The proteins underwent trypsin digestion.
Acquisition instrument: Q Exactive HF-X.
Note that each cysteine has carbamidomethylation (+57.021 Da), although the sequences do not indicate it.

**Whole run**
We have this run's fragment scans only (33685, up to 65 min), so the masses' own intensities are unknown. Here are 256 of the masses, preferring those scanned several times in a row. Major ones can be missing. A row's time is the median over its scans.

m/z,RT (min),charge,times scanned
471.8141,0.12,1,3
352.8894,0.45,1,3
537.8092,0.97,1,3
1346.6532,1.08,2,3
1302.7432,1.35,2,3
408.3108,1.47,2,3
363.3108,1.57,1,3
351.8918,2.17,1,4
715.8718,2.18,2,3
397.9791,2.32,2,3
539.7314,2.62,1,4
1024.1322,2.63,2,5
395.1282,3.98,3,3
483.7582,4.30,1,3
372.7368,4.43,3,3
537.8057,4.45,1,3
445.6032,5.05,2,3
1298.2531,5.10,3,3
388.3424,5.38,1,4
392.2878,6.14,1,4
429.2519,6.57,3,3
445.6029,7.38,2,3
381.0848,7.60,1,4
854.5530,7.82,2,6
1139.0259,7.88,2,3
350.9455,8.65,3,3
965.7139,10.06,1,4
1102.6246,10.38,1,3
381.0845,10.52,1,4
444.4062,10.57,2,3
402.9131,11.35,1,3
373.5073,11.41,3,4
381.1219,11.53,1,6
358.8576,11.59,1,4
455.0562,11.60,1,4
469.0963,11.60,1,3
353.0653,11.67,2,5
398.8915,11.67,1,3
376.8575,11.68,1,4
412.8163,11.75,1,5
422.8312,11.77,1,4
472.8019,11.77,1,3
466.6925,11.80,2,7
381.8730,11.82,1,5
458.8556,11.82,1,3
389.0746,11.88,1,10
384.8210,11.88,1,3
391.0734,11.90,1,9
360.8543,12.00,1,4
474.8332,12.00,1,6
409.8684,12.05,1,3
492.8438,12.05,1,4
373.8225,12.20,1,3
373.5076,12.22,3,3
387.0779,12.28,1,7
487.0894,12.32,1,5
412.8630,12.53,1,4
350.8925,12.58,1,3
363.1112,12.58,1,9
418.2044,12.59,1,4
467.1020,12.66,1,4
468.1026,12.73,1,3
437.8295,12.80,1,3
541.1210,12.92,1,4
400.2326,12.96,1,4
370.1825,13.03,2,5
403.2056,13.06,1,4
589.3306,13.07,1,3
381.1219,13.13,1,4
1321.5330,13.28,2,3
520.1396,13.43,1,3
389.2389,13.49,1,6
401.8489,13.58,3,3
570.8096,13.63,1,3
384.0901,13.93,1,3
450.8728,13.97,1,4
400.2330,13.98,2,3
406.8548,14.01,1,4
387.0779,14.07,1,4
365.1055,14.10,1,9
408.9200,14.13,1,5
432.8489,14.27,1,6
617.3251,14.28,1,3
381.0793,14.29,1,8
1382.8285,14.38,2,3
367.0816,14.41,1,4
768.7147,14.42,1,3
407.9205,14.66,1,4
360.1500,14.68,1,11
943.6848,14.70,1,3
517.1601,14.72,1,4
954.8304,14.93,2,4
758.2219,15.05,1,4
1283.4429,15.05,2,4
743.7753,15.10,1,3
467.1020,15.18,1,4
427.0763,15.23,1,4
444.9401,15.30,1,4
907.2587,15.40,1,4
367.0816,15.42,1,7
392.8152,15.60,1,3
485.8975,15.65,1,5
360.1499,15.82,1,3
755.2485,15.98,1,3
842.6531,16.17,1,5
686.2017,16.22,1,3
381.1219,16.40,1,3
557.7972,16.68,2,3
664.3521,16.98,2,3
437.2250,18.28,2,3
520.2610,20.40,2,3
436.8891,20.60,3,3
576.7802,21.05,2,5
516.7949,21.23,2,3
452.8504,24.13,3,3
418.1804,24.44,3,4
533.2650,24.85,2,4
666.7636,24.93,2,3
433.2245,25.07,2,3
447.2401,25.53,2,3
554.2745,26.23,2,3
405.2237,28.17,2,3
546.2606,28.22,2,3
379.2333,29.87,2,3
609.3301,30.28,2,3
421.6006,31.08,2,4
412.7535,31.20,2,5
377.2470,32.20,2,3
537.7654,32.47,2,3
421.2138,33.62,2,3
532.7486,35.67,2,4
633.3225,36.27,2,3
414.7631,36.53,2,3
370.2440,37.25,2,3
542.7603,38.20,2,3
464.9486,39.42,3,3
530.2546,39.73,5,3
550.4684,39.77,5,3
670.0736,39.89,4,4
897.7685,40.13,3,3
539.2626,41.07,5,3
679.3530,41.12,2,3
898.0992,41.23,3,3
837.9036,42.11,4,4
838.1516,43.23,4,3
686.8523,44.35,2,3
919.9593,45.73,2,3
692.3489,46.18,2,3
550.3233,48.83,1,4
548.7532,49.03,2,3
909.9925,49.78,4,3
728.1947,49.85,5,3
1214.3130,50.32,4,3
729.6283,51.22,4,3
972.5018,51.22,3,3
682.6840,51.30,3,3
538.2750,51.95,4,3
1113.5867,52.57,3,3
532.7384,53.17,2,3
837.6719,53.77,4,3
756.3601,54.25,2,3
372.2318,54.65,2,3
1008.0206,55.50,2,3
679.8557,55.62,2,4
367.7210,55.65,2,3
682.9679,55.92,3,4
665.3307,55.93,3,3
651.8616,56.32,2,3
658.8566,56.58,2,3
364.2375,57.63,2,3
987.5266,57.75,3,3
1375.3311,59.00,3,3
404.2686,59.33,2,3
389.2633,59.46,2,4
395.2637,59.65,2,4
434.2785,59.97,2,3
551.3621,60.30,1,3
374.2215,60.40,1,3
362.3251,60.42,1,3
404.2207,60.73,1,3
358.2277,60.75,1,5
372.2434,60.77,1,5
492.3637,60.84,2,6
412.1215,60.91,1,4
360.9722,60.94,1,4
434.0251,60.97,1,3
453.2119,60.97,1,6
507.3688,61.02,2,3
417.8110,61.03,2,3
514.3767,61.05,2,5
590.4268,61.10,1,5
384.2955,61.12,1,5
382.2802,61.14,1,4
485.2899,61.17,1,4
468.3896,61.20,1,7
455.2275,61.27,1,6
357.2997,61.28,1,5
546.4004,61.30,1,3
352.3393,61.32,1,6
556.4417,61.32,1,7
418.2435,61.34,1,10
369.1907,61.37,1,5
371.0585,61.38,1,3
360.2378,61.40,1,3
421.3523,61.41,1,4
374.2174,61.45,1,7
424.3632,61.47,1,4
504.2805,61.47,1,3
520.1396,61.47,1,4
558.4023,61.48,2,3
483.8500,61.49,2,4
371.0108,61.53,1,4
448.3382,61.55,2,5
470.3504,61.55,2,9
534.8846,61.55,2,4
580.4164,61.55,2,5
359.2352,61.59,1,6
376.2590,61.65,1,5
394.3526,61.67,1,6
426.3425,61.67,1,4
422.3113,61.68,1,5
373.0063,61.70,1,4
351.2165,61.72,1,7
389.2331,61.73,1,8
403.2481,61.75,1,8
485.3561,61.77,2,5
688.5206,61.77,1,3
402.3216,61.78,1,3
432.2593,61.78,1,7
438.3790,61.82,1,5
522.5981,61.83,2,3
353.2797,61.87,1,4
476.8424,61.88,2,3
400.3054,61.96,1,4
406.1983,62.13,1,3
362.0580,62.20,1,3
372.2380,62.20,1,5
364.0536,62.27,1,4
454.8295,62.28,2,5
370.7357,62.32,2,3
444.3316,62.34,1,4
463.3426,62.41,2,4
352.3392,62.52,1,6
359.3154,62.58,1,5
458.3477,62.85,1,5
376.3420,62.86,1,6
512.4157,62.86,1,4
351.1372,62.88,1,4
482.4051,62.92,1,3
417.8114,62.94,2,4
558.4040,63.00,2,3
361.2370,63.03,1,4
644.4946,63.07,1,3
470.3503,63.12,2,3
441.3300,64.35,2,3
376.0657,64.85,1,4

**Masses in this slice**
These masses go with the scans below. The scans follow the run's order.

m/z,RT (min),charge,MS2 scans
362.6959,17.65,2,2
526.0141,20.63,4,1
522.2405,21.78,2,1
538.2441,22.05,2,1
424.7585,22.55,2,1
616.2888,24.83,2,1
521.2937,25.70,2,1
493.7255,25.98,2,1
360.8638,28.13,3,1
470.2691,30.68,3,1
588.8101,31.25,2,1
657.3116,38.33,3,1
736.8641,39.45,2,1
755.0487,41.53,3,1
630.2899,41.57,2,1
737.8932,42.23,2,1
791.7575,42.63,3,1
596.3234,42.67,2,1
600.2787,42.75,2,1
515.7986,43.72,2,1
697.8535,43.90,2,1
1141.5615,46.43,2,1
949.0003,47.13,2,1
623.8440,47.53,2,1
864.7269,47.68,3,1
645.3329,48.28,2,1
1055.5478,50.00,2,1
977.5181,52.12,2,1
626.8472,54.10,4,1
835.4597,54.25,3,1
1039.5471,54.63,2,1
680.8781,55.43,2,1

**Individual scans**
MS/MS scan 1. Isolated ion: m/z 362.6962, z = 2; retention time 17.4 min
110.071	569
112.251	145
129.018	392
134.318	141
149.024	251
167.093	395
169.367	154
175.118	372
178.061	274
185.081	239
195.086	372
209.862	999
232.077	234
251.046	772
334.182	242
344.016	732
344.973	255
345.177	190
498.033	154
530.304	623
Peptide call: GHVGAQR
Est. probability: 50%
Lower-ranked matches: something else 50%
Fragment matches:
110.07: imm(H)
167.09: a2
175.12: y1
195.09: b2
334.18: y6++
530.30: y5

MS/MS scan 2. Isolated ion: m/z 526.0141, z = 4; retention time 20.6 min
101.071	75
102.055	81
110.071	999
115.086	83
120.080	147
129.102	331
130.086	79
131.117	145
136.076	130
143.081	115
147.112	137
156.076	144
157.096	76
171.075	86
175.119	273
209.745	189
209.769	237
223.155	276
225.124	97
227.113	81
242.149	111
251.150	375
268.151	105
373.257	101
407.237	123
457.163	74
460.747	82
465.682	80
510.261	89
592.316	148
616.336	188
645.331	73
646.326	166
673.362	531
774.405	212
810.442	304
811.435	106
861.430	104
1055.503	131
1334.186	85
Peptide call: HLGVQGAM[+15.9949]HVGHSTGGGEVVR
Est. probability: 99%
Fragment matches:
101.07: imm(Q)
102.06: imm(E)
110.07: imm(H)
129.10: int. GV-CO
157.10: int. GV
175.12: y1
223.16: a2
251.15: b2
268.15: b5++
373.26: y3
407.24: b4
592.32: b6
616.34: y6
645.33: b7-H2O
646.33: y13++
673.36: y7
774.41: y8
861.43: y9
1055.50: y11

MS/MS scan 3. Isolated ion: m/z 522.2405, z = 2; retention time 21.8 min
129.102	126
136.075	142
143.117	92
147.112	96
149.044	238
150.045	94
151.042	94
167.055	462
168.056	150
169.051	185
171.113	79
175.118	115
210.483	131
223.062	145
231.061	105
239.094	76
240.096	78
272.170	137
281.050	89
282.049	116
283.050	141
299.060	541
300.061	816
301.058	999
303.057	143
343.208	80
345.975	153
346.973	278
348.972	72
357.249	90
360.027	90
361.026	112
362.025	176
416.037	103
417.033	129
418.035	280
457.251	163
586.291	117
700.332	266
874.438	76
Peptide call: DDLNENAPR
Est. probability: 90%
Fragment matches:
175.12: y1
231.06: b2
272.17: y2
343.21: y3
457.25: y4
586.29: y5
700.33: y6

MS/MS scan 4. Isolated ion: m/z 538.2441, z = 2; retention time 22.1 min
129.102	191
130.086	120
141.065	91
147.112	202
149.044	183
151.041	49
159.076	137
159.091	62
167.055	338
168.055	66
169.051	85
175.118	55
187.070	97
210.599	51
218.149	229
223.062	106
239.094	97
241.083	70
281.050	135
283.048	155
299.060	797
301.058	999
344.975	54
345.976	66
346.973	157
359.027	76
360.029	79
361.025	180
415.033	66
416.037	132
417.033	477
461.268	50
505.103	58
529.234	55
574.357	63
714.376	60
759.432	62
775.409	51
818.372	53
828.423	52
Peptide call: QEGNENWAK
Est. probability: 90%
Fragment matches:
129.10: y1-H2O
130.09: y1-NH3
147.11: y1
159.09: imm(W)
218.15: y2
241.08: b2-NH3
529.23: prec-H2O++
818.37: y7

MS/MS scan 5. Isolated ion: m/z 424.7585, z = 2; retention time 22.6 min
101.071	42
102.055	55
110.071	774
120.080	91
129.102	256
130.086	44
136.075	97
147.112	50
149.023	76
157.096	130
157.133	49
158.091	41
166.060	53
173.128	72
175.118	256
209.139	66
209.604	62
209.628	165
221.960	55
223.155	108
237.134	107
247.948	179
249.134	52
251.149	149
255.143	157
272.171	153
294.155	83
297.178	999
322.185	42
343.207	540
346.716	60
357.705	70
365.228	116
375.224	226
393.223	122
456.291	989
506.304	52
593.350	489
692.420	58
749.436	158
Peptide call: VGVHLAPR
Est. probability: 99%
Fragment matches:
110.07: imm(H)
129.10: a2
157.10: b2
158.09: y1-NH3
175.12: y1
209.14: int. VH-CO
223.16: int. HL-CO
237.13: int. VH
251.15: int. HL
255.14: y2-NH3
272.17: y2
294.16: int. GVH
297.18: y5++
322.19: int. HLA
343.21: y3
346.72: y6++
365.23: a4
375.22: y7++
393.22: b4
456.29: y4
506.30: b5
593.35: y5
692.42: y6
749.44: y7

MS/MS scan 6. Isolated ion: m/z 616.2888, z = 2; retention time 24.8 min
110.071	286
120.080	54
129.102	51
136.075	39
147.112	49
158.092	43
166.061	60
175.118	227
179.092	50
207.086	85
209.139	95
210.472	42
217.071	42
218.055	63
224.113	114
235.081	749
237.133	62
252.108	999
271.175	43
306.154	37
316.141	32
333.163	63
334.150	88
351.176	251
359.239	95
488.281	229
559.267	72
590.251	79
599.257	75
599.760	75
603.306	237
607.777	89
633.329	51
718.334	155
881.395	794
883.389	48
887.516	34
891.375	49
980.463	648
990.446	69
Peptide call: NHVYDDEALR
Est. probability: 99%
Fragment matches:
110.07: imm(H)
136.08: imm(Y)
158.09: y1-NH3
175.12: y1
209.14: int. HV-CO
224.11: a2
235.08: b2-NH3
237.13: int. HV
252.11: b2
271.18: y2-NH3
333.16: b3-H2O
334.15: b3-NH3
351.18: b3
359.24: y3
488.28: y4
559.27: y9++
603.31: y5
607.78: prec-NH3++
718.33: y6
881.40: y7
980.46: y8

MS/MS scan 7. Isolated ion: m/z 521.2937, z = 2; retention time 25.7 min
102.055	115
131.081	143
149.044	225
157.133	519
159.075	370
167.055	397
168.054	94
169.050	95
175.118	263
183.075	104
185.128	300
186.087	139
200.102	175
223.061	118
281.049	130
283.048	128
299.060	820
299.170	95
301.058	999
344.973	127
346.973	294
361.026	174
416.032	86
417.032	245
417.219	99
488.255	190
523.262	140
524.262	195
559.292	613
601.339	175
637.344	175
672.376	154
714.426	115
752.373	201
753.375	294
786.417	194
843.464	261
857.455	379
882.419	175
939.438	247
Peptide call: AIANIAAQNR
Est. probability: 99%
Fragment matches:
157.13: a2
175.12: y1
185.13: b2
299.17: int. IAN
417.22: y3
488.26: y4
559.29: y5
672.38: y6
786.42: y7
857.46: y8

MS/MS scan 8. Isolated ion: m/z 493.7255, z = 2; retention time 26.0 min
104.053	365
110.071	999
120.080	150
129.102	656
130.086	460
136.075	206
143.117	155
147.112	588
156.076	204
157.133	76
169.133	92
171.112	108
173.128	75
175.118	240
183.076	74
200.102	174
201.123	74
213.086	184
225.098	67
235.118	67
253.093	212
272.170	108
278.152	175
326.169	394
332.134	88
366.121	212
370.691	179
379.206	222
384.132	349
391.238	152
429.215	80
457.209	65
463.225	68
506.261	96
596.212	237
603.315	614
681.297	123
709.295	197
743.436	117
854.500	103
Peptide call: MDHPDLMK
Est. probability: 99%
Fragment matches:
104.05: imm(M)
110.07: imm(H)
129.10: y1-H2O
130.09: y1-NH3
147.11: y1
213.09: int. PD
225.10: int. DH-CO
235.12: int. HP
253.09: int. DH
278.15: y2
326.17: int. PDL
366.12: b3-H2O
370.69: y6++
384.13: b3
391.24: y3
457.21: int. PDLM
463.23: int. HPDL
506.26: y4
596.21: b5
603.32: y5
681.30: a6
709.30: b6

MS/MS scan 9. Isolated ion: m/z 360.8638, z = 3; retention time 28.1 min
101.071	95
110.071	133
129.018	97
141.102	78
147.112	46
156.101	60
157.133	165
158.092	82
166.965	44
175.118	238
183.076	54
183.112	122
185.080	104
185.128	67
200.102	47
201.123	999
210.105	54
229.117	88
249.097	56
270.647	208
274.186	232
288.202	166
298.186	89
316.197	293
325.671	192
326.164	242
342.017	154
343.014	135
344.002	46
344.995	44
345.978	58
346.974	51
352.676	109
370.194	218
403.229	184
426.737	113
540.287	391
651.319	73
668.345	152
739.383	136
Peptide call: DLLAQHEVR
Est. probability: 99%
Fragment matches:
101.07: imm(Q)
110.07: imm(H)
157.13: int. LA-CO
158.09: y1-NH3
175.12: y1
185.13: int. LA
200.10: int. AQ
201.12: a2
229.12: b2
270.65: y4++
274.19: y2
325.67: y5-H2O++
326.16: y5-NH3++
370.19: y6++
403.23: y3
426.74: y7++
540.29: y4
651.32: y5-NH3
668.35: y5
739.38: y6

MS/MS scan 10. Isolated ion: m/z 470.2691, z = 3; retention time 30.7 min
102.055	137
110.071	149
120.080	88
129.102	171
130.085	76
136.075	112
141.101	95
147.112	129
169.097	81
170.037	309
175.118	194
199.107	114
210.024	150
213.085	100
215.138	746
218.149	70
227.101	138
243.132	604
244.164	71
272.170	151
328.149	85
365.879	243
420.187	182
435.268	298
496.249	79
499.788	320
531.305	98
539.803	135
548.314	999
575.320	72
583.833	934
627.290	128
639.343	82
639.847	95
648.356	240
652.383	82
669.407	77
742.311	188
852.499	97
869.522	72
Peptide call: LEAPETVQIRPR
Est. probability: 99%
Fragment matches:
102.06: imm(E)
141.10: int. AP-CO
169.10: int. AP
175.12: y1
199.11: int. PE-CO
215.14: a2
227.10: int. PE
243.13: b2
272.17: y2
328.15: int. PET
365.88: y9+++
435.27: y7++
499.79: y8++
539.80: y9-NH3++
548.31: y9++
575.32: y10-NH3++
583.83: y10++
639.34: y11-H2O++
639.85: y11-H2O++ isotope
648.36: y11++
652.38: y5-NH3
669.41: y5
852.50: y7-NH3
869.52: y7

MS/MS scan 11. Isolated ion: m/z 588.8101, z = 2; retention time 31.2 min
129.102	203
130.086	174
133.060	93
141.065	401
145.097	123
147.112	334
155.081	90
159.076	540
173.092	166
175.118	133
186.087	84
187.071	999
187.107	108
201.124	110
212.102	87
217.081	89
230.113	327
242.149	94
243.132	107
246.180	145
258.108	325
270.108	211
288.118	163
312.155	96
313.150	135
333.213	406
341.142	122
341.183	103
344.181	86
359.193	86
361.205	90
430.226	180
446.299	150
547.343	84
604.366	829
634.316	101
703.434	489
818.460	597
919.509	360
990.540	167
Peptide call: ADATDVGTISVK
Est. probability: 99%
Fragment matches:
129.10: y1-H2O
130.09: y1-NH3
145.10: int. AT-CO
147.11: y1
155.08: int. AT-H2O
159.08: a2
173.09: int. AT
187.07: b2
187.11: int. SV
201.12: int. IS
217.08: int. TD
230.11: a3
246.18: y2
258.11: b3
270.11: int. DAT-H2O
288.12: int. DAT
333.21: y3
341.14: b4-H2O
359.19: int. GTIS
446.30: y4
547.34: y5
604.37: y6
703.43: y7
818.46: y8
919.51: y9
990.54: y10

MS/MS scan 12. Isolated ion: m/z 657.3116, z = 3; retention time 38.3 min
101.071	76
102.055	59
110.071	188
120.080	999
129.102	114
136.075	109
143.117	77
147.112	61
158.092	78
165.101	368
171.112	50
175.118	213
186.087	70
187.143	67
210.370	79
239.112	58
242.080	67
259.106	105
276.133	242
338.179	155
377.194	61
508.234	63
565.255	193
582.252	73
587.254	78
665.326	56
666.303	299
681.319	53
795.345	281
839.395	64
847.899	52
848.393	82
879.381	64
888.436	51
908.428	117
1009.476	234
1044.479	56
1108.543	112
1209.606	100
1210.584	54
Peptide call: FQYGQHTVTIETGMMAR
Est. probability: 99%
Fragment matches:
101.07: imm(Q)
102.06: imm(E)
110.07: imm(H)
120.08: imm(F)
136.08: imm(Y)
158.09: y1-NH3
175.12: y1
186.09: int. GQ
239.11: int. HT
259.11: b2-NH3
276.13: b2
338.18: int. HTV
377.19: y3
508.23: y4
565.26: y5
666.30: y6
795.35: y7
847.90: y15++
908.43: y8
1009.48: y9
1044.48: b9-H2O
1108.54: y10

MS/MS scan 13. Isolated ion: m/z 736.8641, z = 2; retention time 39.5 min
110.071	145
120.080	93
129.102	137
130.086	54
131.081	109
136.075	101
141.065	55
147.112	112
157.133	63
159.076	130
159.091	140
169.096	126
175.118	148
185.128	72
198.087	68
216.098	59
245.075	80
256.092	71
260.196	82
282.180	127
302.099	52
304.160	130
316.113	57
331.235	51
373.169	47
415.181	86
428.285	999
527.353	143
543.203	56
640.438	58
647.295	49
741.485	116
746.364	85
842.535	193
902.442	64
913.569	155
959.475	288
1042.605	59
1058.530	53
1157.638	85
Peptide call: IADDVGGVVLDDER
Est. probability: 99%
Fragment matches:
157.13: a2
175.12: y1
185.13: b2
302.10: int. ADD
304.16: y2
415.18: b4
647.30: y5
746.36: y6
959.48: y9
Further peaks fit a co-eluting peptide: ASGTDEATTLVPAIK/2 at m/z 737.39, with y1 147.11, b2 159.08, b3 216.10, y2 260.20, y3 331.24, y4 428.29, y5 527.35, y6 640.44, y7 741.49, y8 842.54, y9 913.57, y10 1042.61, y11 1157.64

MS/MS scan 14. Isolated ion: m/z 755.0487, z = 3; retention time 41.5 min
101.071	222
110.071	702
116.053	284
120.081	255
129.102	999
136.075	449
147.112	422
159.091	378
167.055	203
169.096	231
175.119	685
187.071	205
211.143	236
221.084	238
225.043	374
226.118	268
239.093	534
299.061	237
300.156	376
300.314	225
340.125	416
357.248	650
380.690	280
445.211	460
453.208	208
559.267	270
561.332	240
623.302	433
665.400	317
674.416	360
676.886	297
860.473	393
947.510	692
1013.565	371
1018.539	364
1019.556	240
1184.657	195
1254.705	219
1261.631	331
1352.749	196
Peptide call: SDHIAVHEIDQASGELTTLAR
Est. probability: 99%
Fragment matches:
101.07: imm(Q)
110.07: imm(H)
175.12: y1
187.07: int. GE
300.16: int. GEL
340.13: b3
380.69: b7++
445.21: b8++
453.21: b4
559.27: b10++
561.33: y5
623.30: b11++
674.42: y6
860.47: y8
947.51: y9
1018.54: y10
1261.63: y12

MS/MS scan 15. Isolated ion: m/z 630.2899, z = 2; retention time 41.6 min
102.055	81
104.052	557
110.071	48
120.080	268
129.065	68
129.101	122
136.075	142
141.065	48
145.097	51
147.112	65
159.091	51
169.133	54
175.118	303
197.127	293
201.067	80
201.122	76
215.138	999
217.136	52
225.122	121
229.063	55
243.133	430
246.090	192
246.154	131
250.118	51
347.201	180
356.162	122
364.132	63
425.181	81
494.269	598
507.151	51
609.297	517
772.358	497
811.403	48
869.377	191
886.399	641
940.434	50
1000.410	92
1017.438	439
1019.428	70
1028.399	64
Peptide call: ELMNYDFTAR
Est. probability: 99%
Fragment matches:
102.06: a1
104.05: imm(M)
120.08: imm(F)
136.08: imm(Y)
175.12: y1
215.14: a2
225.12: b2-H2O
243.13: b2
246.09: int. MN
246.15: y2
347.20: y3
356.16: b3-H2O
494.27: y4
609.30: y5
772.36: y6
869.38: y7-NH3
886.40: y7
1000.41: y8-NH3
1017.44: y8

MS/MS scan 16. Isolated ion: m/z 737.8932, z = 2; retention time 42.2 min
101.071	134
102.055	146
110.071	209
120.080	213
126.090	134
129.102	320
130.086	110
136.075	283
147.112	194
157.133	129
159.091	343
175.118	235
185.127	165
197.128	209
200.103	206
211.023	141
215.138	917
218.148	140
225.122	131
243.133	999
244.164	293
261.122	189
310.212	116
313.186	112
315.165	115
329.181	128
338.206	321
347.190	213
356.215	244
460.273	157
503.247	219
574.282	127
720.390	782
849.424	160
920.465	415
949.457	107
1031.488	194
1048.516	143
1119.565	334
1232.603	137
Peptide call: ELLAQAEPYIEAK
Est. probability: 99%
Fragment matches:
101.07: imm(Q)
102.06: a1
129.10: y1-H2O
130.09: y1-NH3
136.08: imm(Y)
147.11: y1
157.13: int. LA-CO
185.13: int. LA
200.10: int. AQ
215.14: a2
218.15: y2
225.12: b2-H2O
243.13: b2
261.12: int. PY
313.19: int. LAQ
329.18: y3-H2O
338.21: b3-H2O
347.19: y3
356.22: b3
460.27: y4
503.25: int. EPYI
574.28: int. PYIEA
720.39: y6
849.42: y7
920.47: y8
1031.49: y9-NH3
1048.52: y9
1119.57: y10

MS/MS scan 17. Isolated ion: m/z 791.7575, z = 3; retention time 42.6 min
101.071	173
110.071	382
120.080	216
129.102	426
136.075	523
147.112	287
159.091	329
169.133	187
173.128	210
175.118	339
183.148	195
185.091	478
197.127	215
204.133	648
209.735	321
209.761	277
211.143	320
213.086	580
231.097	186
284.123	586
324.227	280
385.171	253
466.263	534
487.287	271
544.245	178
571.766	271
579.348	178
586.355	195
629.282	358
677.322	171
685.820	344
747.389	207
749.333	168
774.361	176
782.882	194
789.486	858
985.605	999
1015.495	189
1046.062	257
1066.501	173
Peptide call: DPATGQAHTAHTSLPVPLIYVGK
Est. probability: 90%
Fragment matches:
101.07: imm(Q)
110.07: imm(H)
129.10: y1-H2O
136.08: imm(Y)
147.11: y1
169.13: int. PV-CO
183.15: int. LP-CO
185.09: a2
197.13: int. PV
204.13: y2
211.14: int. LP
213.09: b2
284.12: b3
324.23: int. PLI
385.17: b4
466.26: y4
487.29: int. PLIY
544.25: b11++
579.35: y5
586.36: int. PLIYV
629.28: b13-H2O++
685.82: b14-H2O++
789.49: y7
985.61: y9

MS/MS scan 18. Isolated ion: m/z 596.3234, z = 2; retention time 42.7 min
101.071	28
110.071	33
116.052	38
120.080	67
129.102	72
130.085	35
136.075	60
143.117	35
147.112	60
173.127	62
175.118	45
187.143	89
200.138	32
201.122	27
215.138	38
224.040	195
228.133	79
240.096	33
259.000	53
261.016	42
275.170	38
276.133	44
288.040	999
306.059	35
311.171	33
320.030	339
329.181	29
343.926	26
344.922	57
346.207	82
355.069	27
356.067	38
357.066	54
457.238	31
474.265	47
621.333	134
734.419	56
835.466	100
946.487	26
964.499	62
Peptide call: GGIETIFQAQK
Est. probability: 99%
Fragment matches:
101.07: imm(Q)
120.08: imm(F)
129.10: y1-H2O
130.09: y1-NH3
147.11: y1
200.14: a3
228.13: b3
275.17: y2
311.17: y5++
329.18: y3-NH3
346.21: y3
457.24: y4-NH3
474.27: y4
621.33: y5
734.42: y6
835.47: y7
946.49: y8-H2O
964.50: y8

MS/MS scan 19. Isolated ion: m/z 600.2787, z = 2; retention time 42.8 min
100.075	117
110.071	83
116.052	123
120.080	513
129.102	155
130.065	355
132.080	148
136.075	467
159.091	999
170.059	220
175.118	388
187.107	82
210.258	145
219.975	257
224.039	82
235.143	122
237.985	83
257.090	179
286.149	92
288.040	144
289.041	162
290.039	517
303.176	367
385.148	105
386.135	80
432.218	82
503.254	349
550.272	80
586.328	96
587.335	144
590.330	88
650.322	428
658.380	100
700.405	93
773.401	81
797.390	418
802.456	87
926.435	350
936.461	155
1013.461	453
Peptide call: WSEFFAEQR
Est. probability: 99%
Fragment matches:
120.08: imm(F)
159.09: imm(W)
175.12: y1
286.15: y2-NH3
303.18: y2
385.15: b3-H2O
432.22: y3
503.25: y4
650.32: y5
797.39: y6
926.44: y7
1013.46: y8

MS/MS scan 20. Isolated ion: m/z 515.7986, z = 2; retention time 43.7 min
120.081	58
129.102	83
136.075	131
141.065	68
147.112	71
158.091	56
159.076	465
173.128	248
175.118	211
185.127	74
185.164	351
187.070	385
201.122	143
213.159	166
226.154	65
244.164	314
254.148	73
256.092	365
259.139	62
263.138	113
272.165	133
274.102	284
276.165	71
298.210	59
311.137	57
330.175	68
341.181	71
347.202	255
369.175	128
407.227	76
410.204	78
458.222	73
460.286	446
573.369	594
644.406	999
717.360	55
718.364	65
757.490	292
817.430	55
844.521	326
Peptide call: GESLAITLAR
Est. probability: 95%
Fragment matches:
158.09: y1-NH3
159.08: a2
173.13: int. SL-CO
175.12: y1
185.13: int. LA
187.07: b2
201.12: int. SL
256.09: b3-H2O
274.10: b3
298.21: int. LAI
369.18: b4-H2O
458.22: b5
460.29: y4
573.37: y5
644.41: y6
757.49: y7
844.52: y8

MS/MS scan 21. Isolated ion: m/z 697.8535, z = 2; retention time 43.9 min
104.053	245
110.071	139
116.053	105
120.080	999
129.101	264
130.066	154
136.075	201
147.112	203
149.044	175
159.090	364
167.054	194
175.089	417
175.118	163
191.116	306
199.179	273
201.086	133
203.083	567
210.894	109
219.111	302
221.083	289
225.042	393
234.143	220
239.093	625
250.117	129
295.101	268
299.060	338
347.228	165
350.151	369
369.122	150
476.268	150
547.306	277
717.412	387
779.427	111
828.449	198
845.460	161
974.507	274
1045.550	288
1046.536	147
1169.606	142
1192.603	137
Peptide call: MAFAEQGIAELSK
Est. probability: 99%
Fragment matches:
104.05: imm(M)
120.08: imm(F)
129.10: y1-H2O
147.11: y1
175.09: a2
191.12: int. AF-CO
201.09: int. AE
203.08: b2
219.11: int. AF
234.14: y2
347.23: y3
350.15: b3
476.27: y4
547.31: y5
717.41: y7
828.45: y8-NH3
845.46: y8
974.51: y9
1045.55: y10
1192.60: y11

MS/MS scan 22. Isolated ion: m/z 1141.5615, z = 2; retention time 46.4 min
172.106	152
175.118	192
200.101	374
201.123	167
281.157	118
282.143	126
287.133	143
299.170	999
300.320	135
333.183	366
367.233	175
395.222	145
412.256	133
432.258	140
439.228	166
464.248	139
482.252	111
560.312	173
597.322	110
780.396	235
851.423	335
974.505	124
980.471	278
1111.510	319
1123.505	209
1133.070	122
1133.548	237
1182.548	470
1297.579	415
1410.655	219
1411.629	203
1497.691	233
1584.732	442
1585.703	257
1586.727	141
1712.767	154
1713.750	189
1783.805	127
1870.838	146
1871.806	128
Peptide call: QAVISAQSSLDAMEAGYQVGTR
Est. probability: 99%
Fragment matches:
172.11: a2
175.12: y1
200.10: b2
201.12: int. IS
281.16: b3-H2O
282.14: b3-NH3
287.13: int. SAQ
299.17: b3
333.18: y3
395.22: b4-NH3
412.26: b4
432.26: y4
482.25: b5-NH3
560.31: y5
780.40: y7
851.42: y8
980.47: y9
1111.51: y10
1182.55: y11
1297.58: y12
1410.66: y13
1497.69: y14
1584.73: y15
1712.77: y16
1783.81: y17
1870.84: y18

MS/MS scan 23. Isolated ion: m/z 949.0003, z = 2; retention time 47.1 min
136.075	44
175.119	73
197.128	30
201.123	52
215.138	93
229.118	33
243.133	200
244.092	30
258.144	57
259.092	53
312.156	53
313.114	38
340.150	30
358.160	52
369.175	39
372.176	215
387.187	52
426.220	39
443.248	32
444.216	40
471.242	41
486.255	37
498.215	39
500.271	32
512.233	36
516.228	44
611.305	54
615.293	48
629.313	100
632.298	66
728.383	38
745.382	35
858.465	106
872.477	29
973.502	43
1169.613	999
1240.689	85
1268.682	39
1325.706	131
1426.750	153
Peptide call: IEEVTGVPVDIISTGPDR
Est. probability: 99%
Fragment matches:
175.12: y1
197.13: int. VP
201.12: int. VT
215.14: a2
229.12: int. EV
243.13: b2
258.14: int. VTG
259.09: int. EE
312.16: int. PVD
340.15: int. EEV-H2O
358.16: int. EEV
372.18: b3
387.19: int. EVTG
443.25: a4
444.22: y4
471.24: b4
611.31: b6-H2O
629.31: b6
632.30: y6
728.38: b7
745.38: y7
858.47: y8
973.50: y9
1169.61: y11
1268.68: y12
1325.71: y13
1426.75: y14

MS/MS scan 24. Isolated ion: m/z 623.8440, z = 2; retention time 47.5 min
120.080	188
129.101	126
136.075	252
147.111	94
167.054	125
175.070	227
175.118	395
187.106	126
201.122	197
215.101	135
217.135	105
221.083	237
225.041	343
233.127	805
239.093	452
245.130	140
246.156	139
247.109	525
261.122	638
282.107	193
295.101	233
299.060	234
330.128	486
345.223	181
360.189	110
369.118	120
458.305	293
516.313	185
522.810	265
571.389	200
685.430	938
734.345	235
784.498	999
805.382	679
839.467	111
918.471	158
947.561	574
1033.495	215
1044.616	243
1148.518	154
Peptide call: DSPYVNLLVAR
Est. probability: 50%
Lower-ranked matches: DSPYVNILVAR 50%
I/L variants: identical fragment masses.
Fragment matches, assuming the first:
136.08: imm(Y)
175.07: a2
175.12: y1
233.13: int. PY-CO
246.16: y2
261.12: int. PY
282.11: b3-H2O
345.22: y3
360.19: int. PYV
458.31: y4
522.81: y9++
571.39: y5
685.43: y6
784.50: y7
947.56: y8
1044.62: y9

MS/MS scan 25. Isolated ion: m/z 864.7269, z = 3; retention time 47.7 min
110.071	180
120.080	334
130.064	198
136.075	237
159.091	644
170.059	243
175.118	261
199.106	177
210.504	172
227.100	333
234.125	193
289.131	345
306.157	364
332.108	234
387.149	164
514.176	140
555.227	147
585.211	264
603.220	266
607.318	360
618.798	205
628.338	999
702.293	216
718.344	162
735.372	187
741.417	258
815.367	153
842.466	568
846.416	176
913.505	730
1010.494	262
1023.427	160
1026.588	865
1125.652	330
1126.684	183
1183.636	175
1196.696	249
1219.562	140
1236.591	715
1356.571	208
Peptide call: WFNTNYHYMVPEFQQGQQFK
Est. probability: 60%
Lower-ranked matches: something else 40%
Fragment matches:
110.07: imm(H)
120.08: imm(F)
136.08: imm(Y)
159.09: imm(W)
306.16: a2
555.23: b8-NH3++
607.32: y5
618.80: y10++
718.34: y6-NH3
735.37: y6
1010.49: y8
1219.56: y10-NH3
1236.59: y10
1356.57: b10

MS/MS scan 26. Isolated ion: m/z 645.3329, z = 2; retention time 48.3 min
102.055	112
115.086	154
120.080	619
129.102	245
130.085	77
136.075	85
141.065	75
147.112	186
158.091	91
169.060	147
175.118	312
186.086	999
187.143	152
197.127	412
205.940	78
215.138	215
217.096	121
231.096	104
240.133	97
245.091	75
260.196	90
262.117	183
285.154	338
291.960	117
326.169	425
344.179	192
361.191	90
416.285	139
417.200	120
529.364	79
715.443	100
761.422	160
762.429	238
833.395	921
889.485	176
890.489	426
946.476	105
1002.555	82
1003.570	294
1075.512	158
Peptide call: LTELPMLMGER
Est. probability: 90%
Fragment matches:
102.06: imm(E)
158.09: y1-NH3
175.12: y1
187.14: a2
197.13: b2-H2O
215.14: b2
326.17: b3-H2O
344.18: b3
417.20: y7++
833.40: y7
946.48: y8
1075.51: y9

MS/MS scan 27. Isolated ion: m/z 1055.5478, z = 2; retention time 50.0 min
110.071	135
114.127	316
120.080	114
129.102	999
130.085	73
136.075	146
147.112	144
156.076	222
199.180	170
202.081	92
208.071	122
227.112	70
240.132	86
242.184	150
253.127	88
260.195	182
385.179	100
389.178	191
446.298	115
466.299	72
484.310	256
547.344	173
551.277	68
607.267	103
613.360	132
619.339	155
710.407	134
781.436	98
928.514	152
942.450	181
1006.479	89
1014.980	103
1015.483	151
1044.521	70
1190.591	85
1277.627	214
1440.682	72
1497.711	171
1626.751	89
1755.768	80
Peptide call: LLKEEGFTFDFAYTSVLK as its M+2 isotope
Est. probability: 90%
Fragment matches:
120.08: imm(F)
129.10: y1-H2O
130.09: y1-NH3
136.08: imm(Y)
147.11: y1
199.18: a2
242.18: y2-H2O
260.20: y2
446.30: y4
466.30: b4-H2O
484.31: b4
547.34: y5
613.36: b5
710.41: y6
781.44: y7
928.51: y8
1190.59: y10

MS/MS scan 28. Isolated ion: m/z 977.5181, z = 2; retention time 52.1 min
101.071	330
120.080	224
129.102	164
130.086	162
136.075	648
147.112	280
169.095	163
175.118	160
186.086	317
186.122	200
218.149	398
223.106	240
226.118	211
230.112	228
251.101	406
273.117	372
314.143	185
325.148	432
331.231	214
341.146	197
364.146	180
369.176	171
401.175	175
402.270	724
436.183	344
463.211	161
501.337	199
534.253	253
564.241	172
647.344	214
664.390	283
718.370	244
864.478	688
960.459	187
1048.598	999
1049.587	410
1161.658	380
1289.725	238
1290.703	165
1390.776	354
Peptide call: YSGQQTQLAIAEYVALAK
Est. probability: 99%
Fragment matches:
101.07: imm(Q)
129.10: y1-H2O
130.09: y1-NH3
136.08: imm(Y)
147.11: y1
186.09: int. GQ
218.15: y2
223.11: a2
230.11: int. QT
251.10: b2
273.12: int. SGQ
314.14: int. GQQ
331.23: y3
364.15: int. AEY
401.18: int. SGQQ
402.27: y4
436.18: b4
501.34: y5
564.24: b5
664.39: y6
864.48: y8
1048.60: y10
1289.73: y12
1390.78: y13

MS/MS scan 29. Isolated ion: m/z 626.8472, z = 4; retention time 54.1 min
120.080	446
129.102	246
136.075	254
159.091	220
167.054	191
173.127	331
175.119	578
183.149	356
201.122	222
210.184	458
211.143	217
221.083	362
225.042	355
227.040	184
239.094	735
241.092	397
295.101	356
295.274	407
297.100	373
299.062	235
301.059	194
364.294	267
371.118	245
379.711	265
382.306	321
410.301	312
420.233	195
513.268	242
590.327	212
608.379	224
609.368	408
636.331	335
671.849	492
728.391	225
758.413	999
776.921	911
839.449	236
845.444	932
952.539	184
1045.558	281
Peptide call: LRPQTGWLPLAFGLDWQRPPR
Est. probability: 90%
Fragment matches:
120.08: imm(F)
159.09: imm(W)
175.12: y1
420.23: b7++
636.33: y10++
671.85: y11++
728.39: y12++
776.92: y13++
839.45: b7
952.54: b8

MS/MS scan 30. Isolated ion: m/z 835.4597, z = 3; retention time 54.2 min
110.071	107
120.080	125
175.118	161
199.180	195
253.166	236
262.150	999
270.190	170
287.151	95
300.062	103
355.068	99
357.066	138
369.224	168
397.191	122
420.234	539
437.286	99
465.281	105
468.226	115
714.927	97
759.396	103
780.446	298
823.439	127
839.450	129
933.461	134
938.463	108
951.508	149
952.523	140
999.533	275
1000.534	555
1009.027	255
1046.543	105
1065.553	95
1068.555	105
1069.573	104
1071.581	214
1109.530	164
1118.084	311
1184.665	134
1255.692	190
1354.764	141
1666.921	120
Same neutral mass as scan 29, at another charge and at about the same time. Recurring here: that scan's b7, b7++, b8 and y1.
Peptide call: LRPQTGWLPLAFGLDWQRPPR
Est. probability: 90%
Fragment matches:
120.08: imm(F)
175.12: y1
253.17: b2-NH3
270.19: b2
369.22: y3
420.23: b7++
839.45: b7
952.52: b8
1069.57: y18++
1118.08: y19++

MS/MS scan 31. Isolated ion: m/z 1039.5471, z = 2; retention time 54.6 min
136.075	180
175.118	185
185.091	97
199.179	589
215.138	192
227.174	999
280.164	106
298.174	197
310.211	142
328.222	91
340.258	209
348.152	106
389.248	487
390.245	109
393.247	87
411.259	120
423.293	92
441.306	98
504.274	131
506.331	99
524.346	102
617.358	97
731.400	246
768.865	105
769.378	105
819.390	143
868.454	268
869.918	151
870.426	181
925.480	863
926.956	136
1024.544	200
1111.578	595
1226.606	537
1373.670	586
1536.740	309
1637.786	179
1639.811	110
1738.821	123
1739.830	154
Peptide call: LLLTTYFDSVGHNLDTLR
Est. probability: 50%
Lower-ranked matches: LLLTTYFDSVGHNLDTIR 50%
I/L variants: identical fragment masses.
Fragment matches, assuming the first:
136.08: imm(Y)
175.12: y1
199.18: a2
215.14: int. LT
227.17: b2
310.21: int. LLT-H2O
328.22: int. LLT
340.26: b3
389.25: y3
423.29: b4-H2O
441.31: b4
504.27: y4
524.35: b5-H2O
617.36: y5
731.40: y6
768.87: y13++
819.39: y14++
868.45: y7
869.92: y15++
870.43: y15++ isotope
925.48: y8
1024.54: y9
1111.58: y10
1226.61: y11
1373.67: y12
1536.74: y13
1637.79: y14
1738.82: y15
1739.83: y15 isotope

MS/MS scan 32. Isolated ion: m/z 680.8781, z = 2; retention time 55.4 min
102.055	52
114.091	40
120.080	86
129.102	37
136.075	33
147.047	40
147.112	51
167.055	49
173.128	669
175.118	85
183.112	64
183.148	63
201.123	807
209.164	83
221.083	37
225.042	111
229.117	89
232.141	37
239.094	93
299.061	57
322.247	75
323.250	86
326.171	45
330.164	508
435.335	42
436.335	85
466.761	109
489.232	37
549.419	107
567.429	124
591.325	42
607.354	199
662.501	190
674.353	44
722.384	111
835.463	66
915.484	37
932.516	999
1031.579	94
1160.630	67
Peptide call: no confident match

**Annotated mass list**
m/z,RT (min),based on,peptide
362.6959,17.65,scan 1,GHVGAQR (uncertain)
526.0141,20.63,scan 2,HLGVQGAM[+15.9949]HVGHSTGGGEVVR
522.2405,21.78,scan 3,DDLNENAPR
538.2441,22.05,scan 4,QEGNENWAK
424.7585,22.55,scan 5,VGVHLAPR
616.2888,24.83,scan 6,NHVYDDEALR
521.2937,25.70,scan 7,AIANIAAQNR
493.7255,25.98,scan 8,MDHPDLMK
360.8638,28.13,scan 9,DLLAQHEVR
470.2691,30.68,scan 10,LEAPETVQIRPR
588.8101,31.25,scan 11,ADATDVGTISVK
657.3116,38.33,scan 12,FQYGQHTVTIETGMMAR
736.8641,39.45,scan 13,IADDVGGVVLDDER
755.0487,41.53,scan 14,SDHIAVHEIDQASGELTTLAR
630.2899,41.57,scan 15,ELMNYDFTAR
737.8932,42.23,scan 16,ELLAQAEPYIEAK
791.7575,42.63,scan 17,DPATGQAHTAHTSLPVPLIYVGK
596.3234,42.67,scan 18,GGIETIFQAQK
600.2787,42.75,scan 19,WSEFFAEQR
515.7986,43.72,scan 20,GESLAITLAR
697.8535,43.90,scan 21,MAFAEQGIAELSK
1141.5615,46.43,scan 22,QAVISAQSSLDAMEAGYQVGTR
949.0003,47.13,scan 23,IEEVTGVPVDIISTGPDR
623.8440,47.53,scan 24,DSPYVNLLVAR (I or L uncertain)
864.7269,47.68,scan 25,WFNTNYHYMVPEFQQGQQFK (uncertain)
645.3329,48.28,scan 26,LTELPMLMGER
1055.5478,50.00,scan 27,LLKEEGFTFDFAYTSVLK as its M+2 isotope
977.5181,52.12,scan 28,YSGQQTQLAIAEYVALAK
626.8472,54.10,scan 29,LRPQTGWLPLAFGLDWQRPPR
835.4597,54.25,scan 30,LRPQTGWLPLAFGLDWQRPPR
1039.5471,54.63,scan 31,LLLTTYFDSVGHNLDTLR (I or L uncertain)
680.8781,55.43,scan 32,not assigned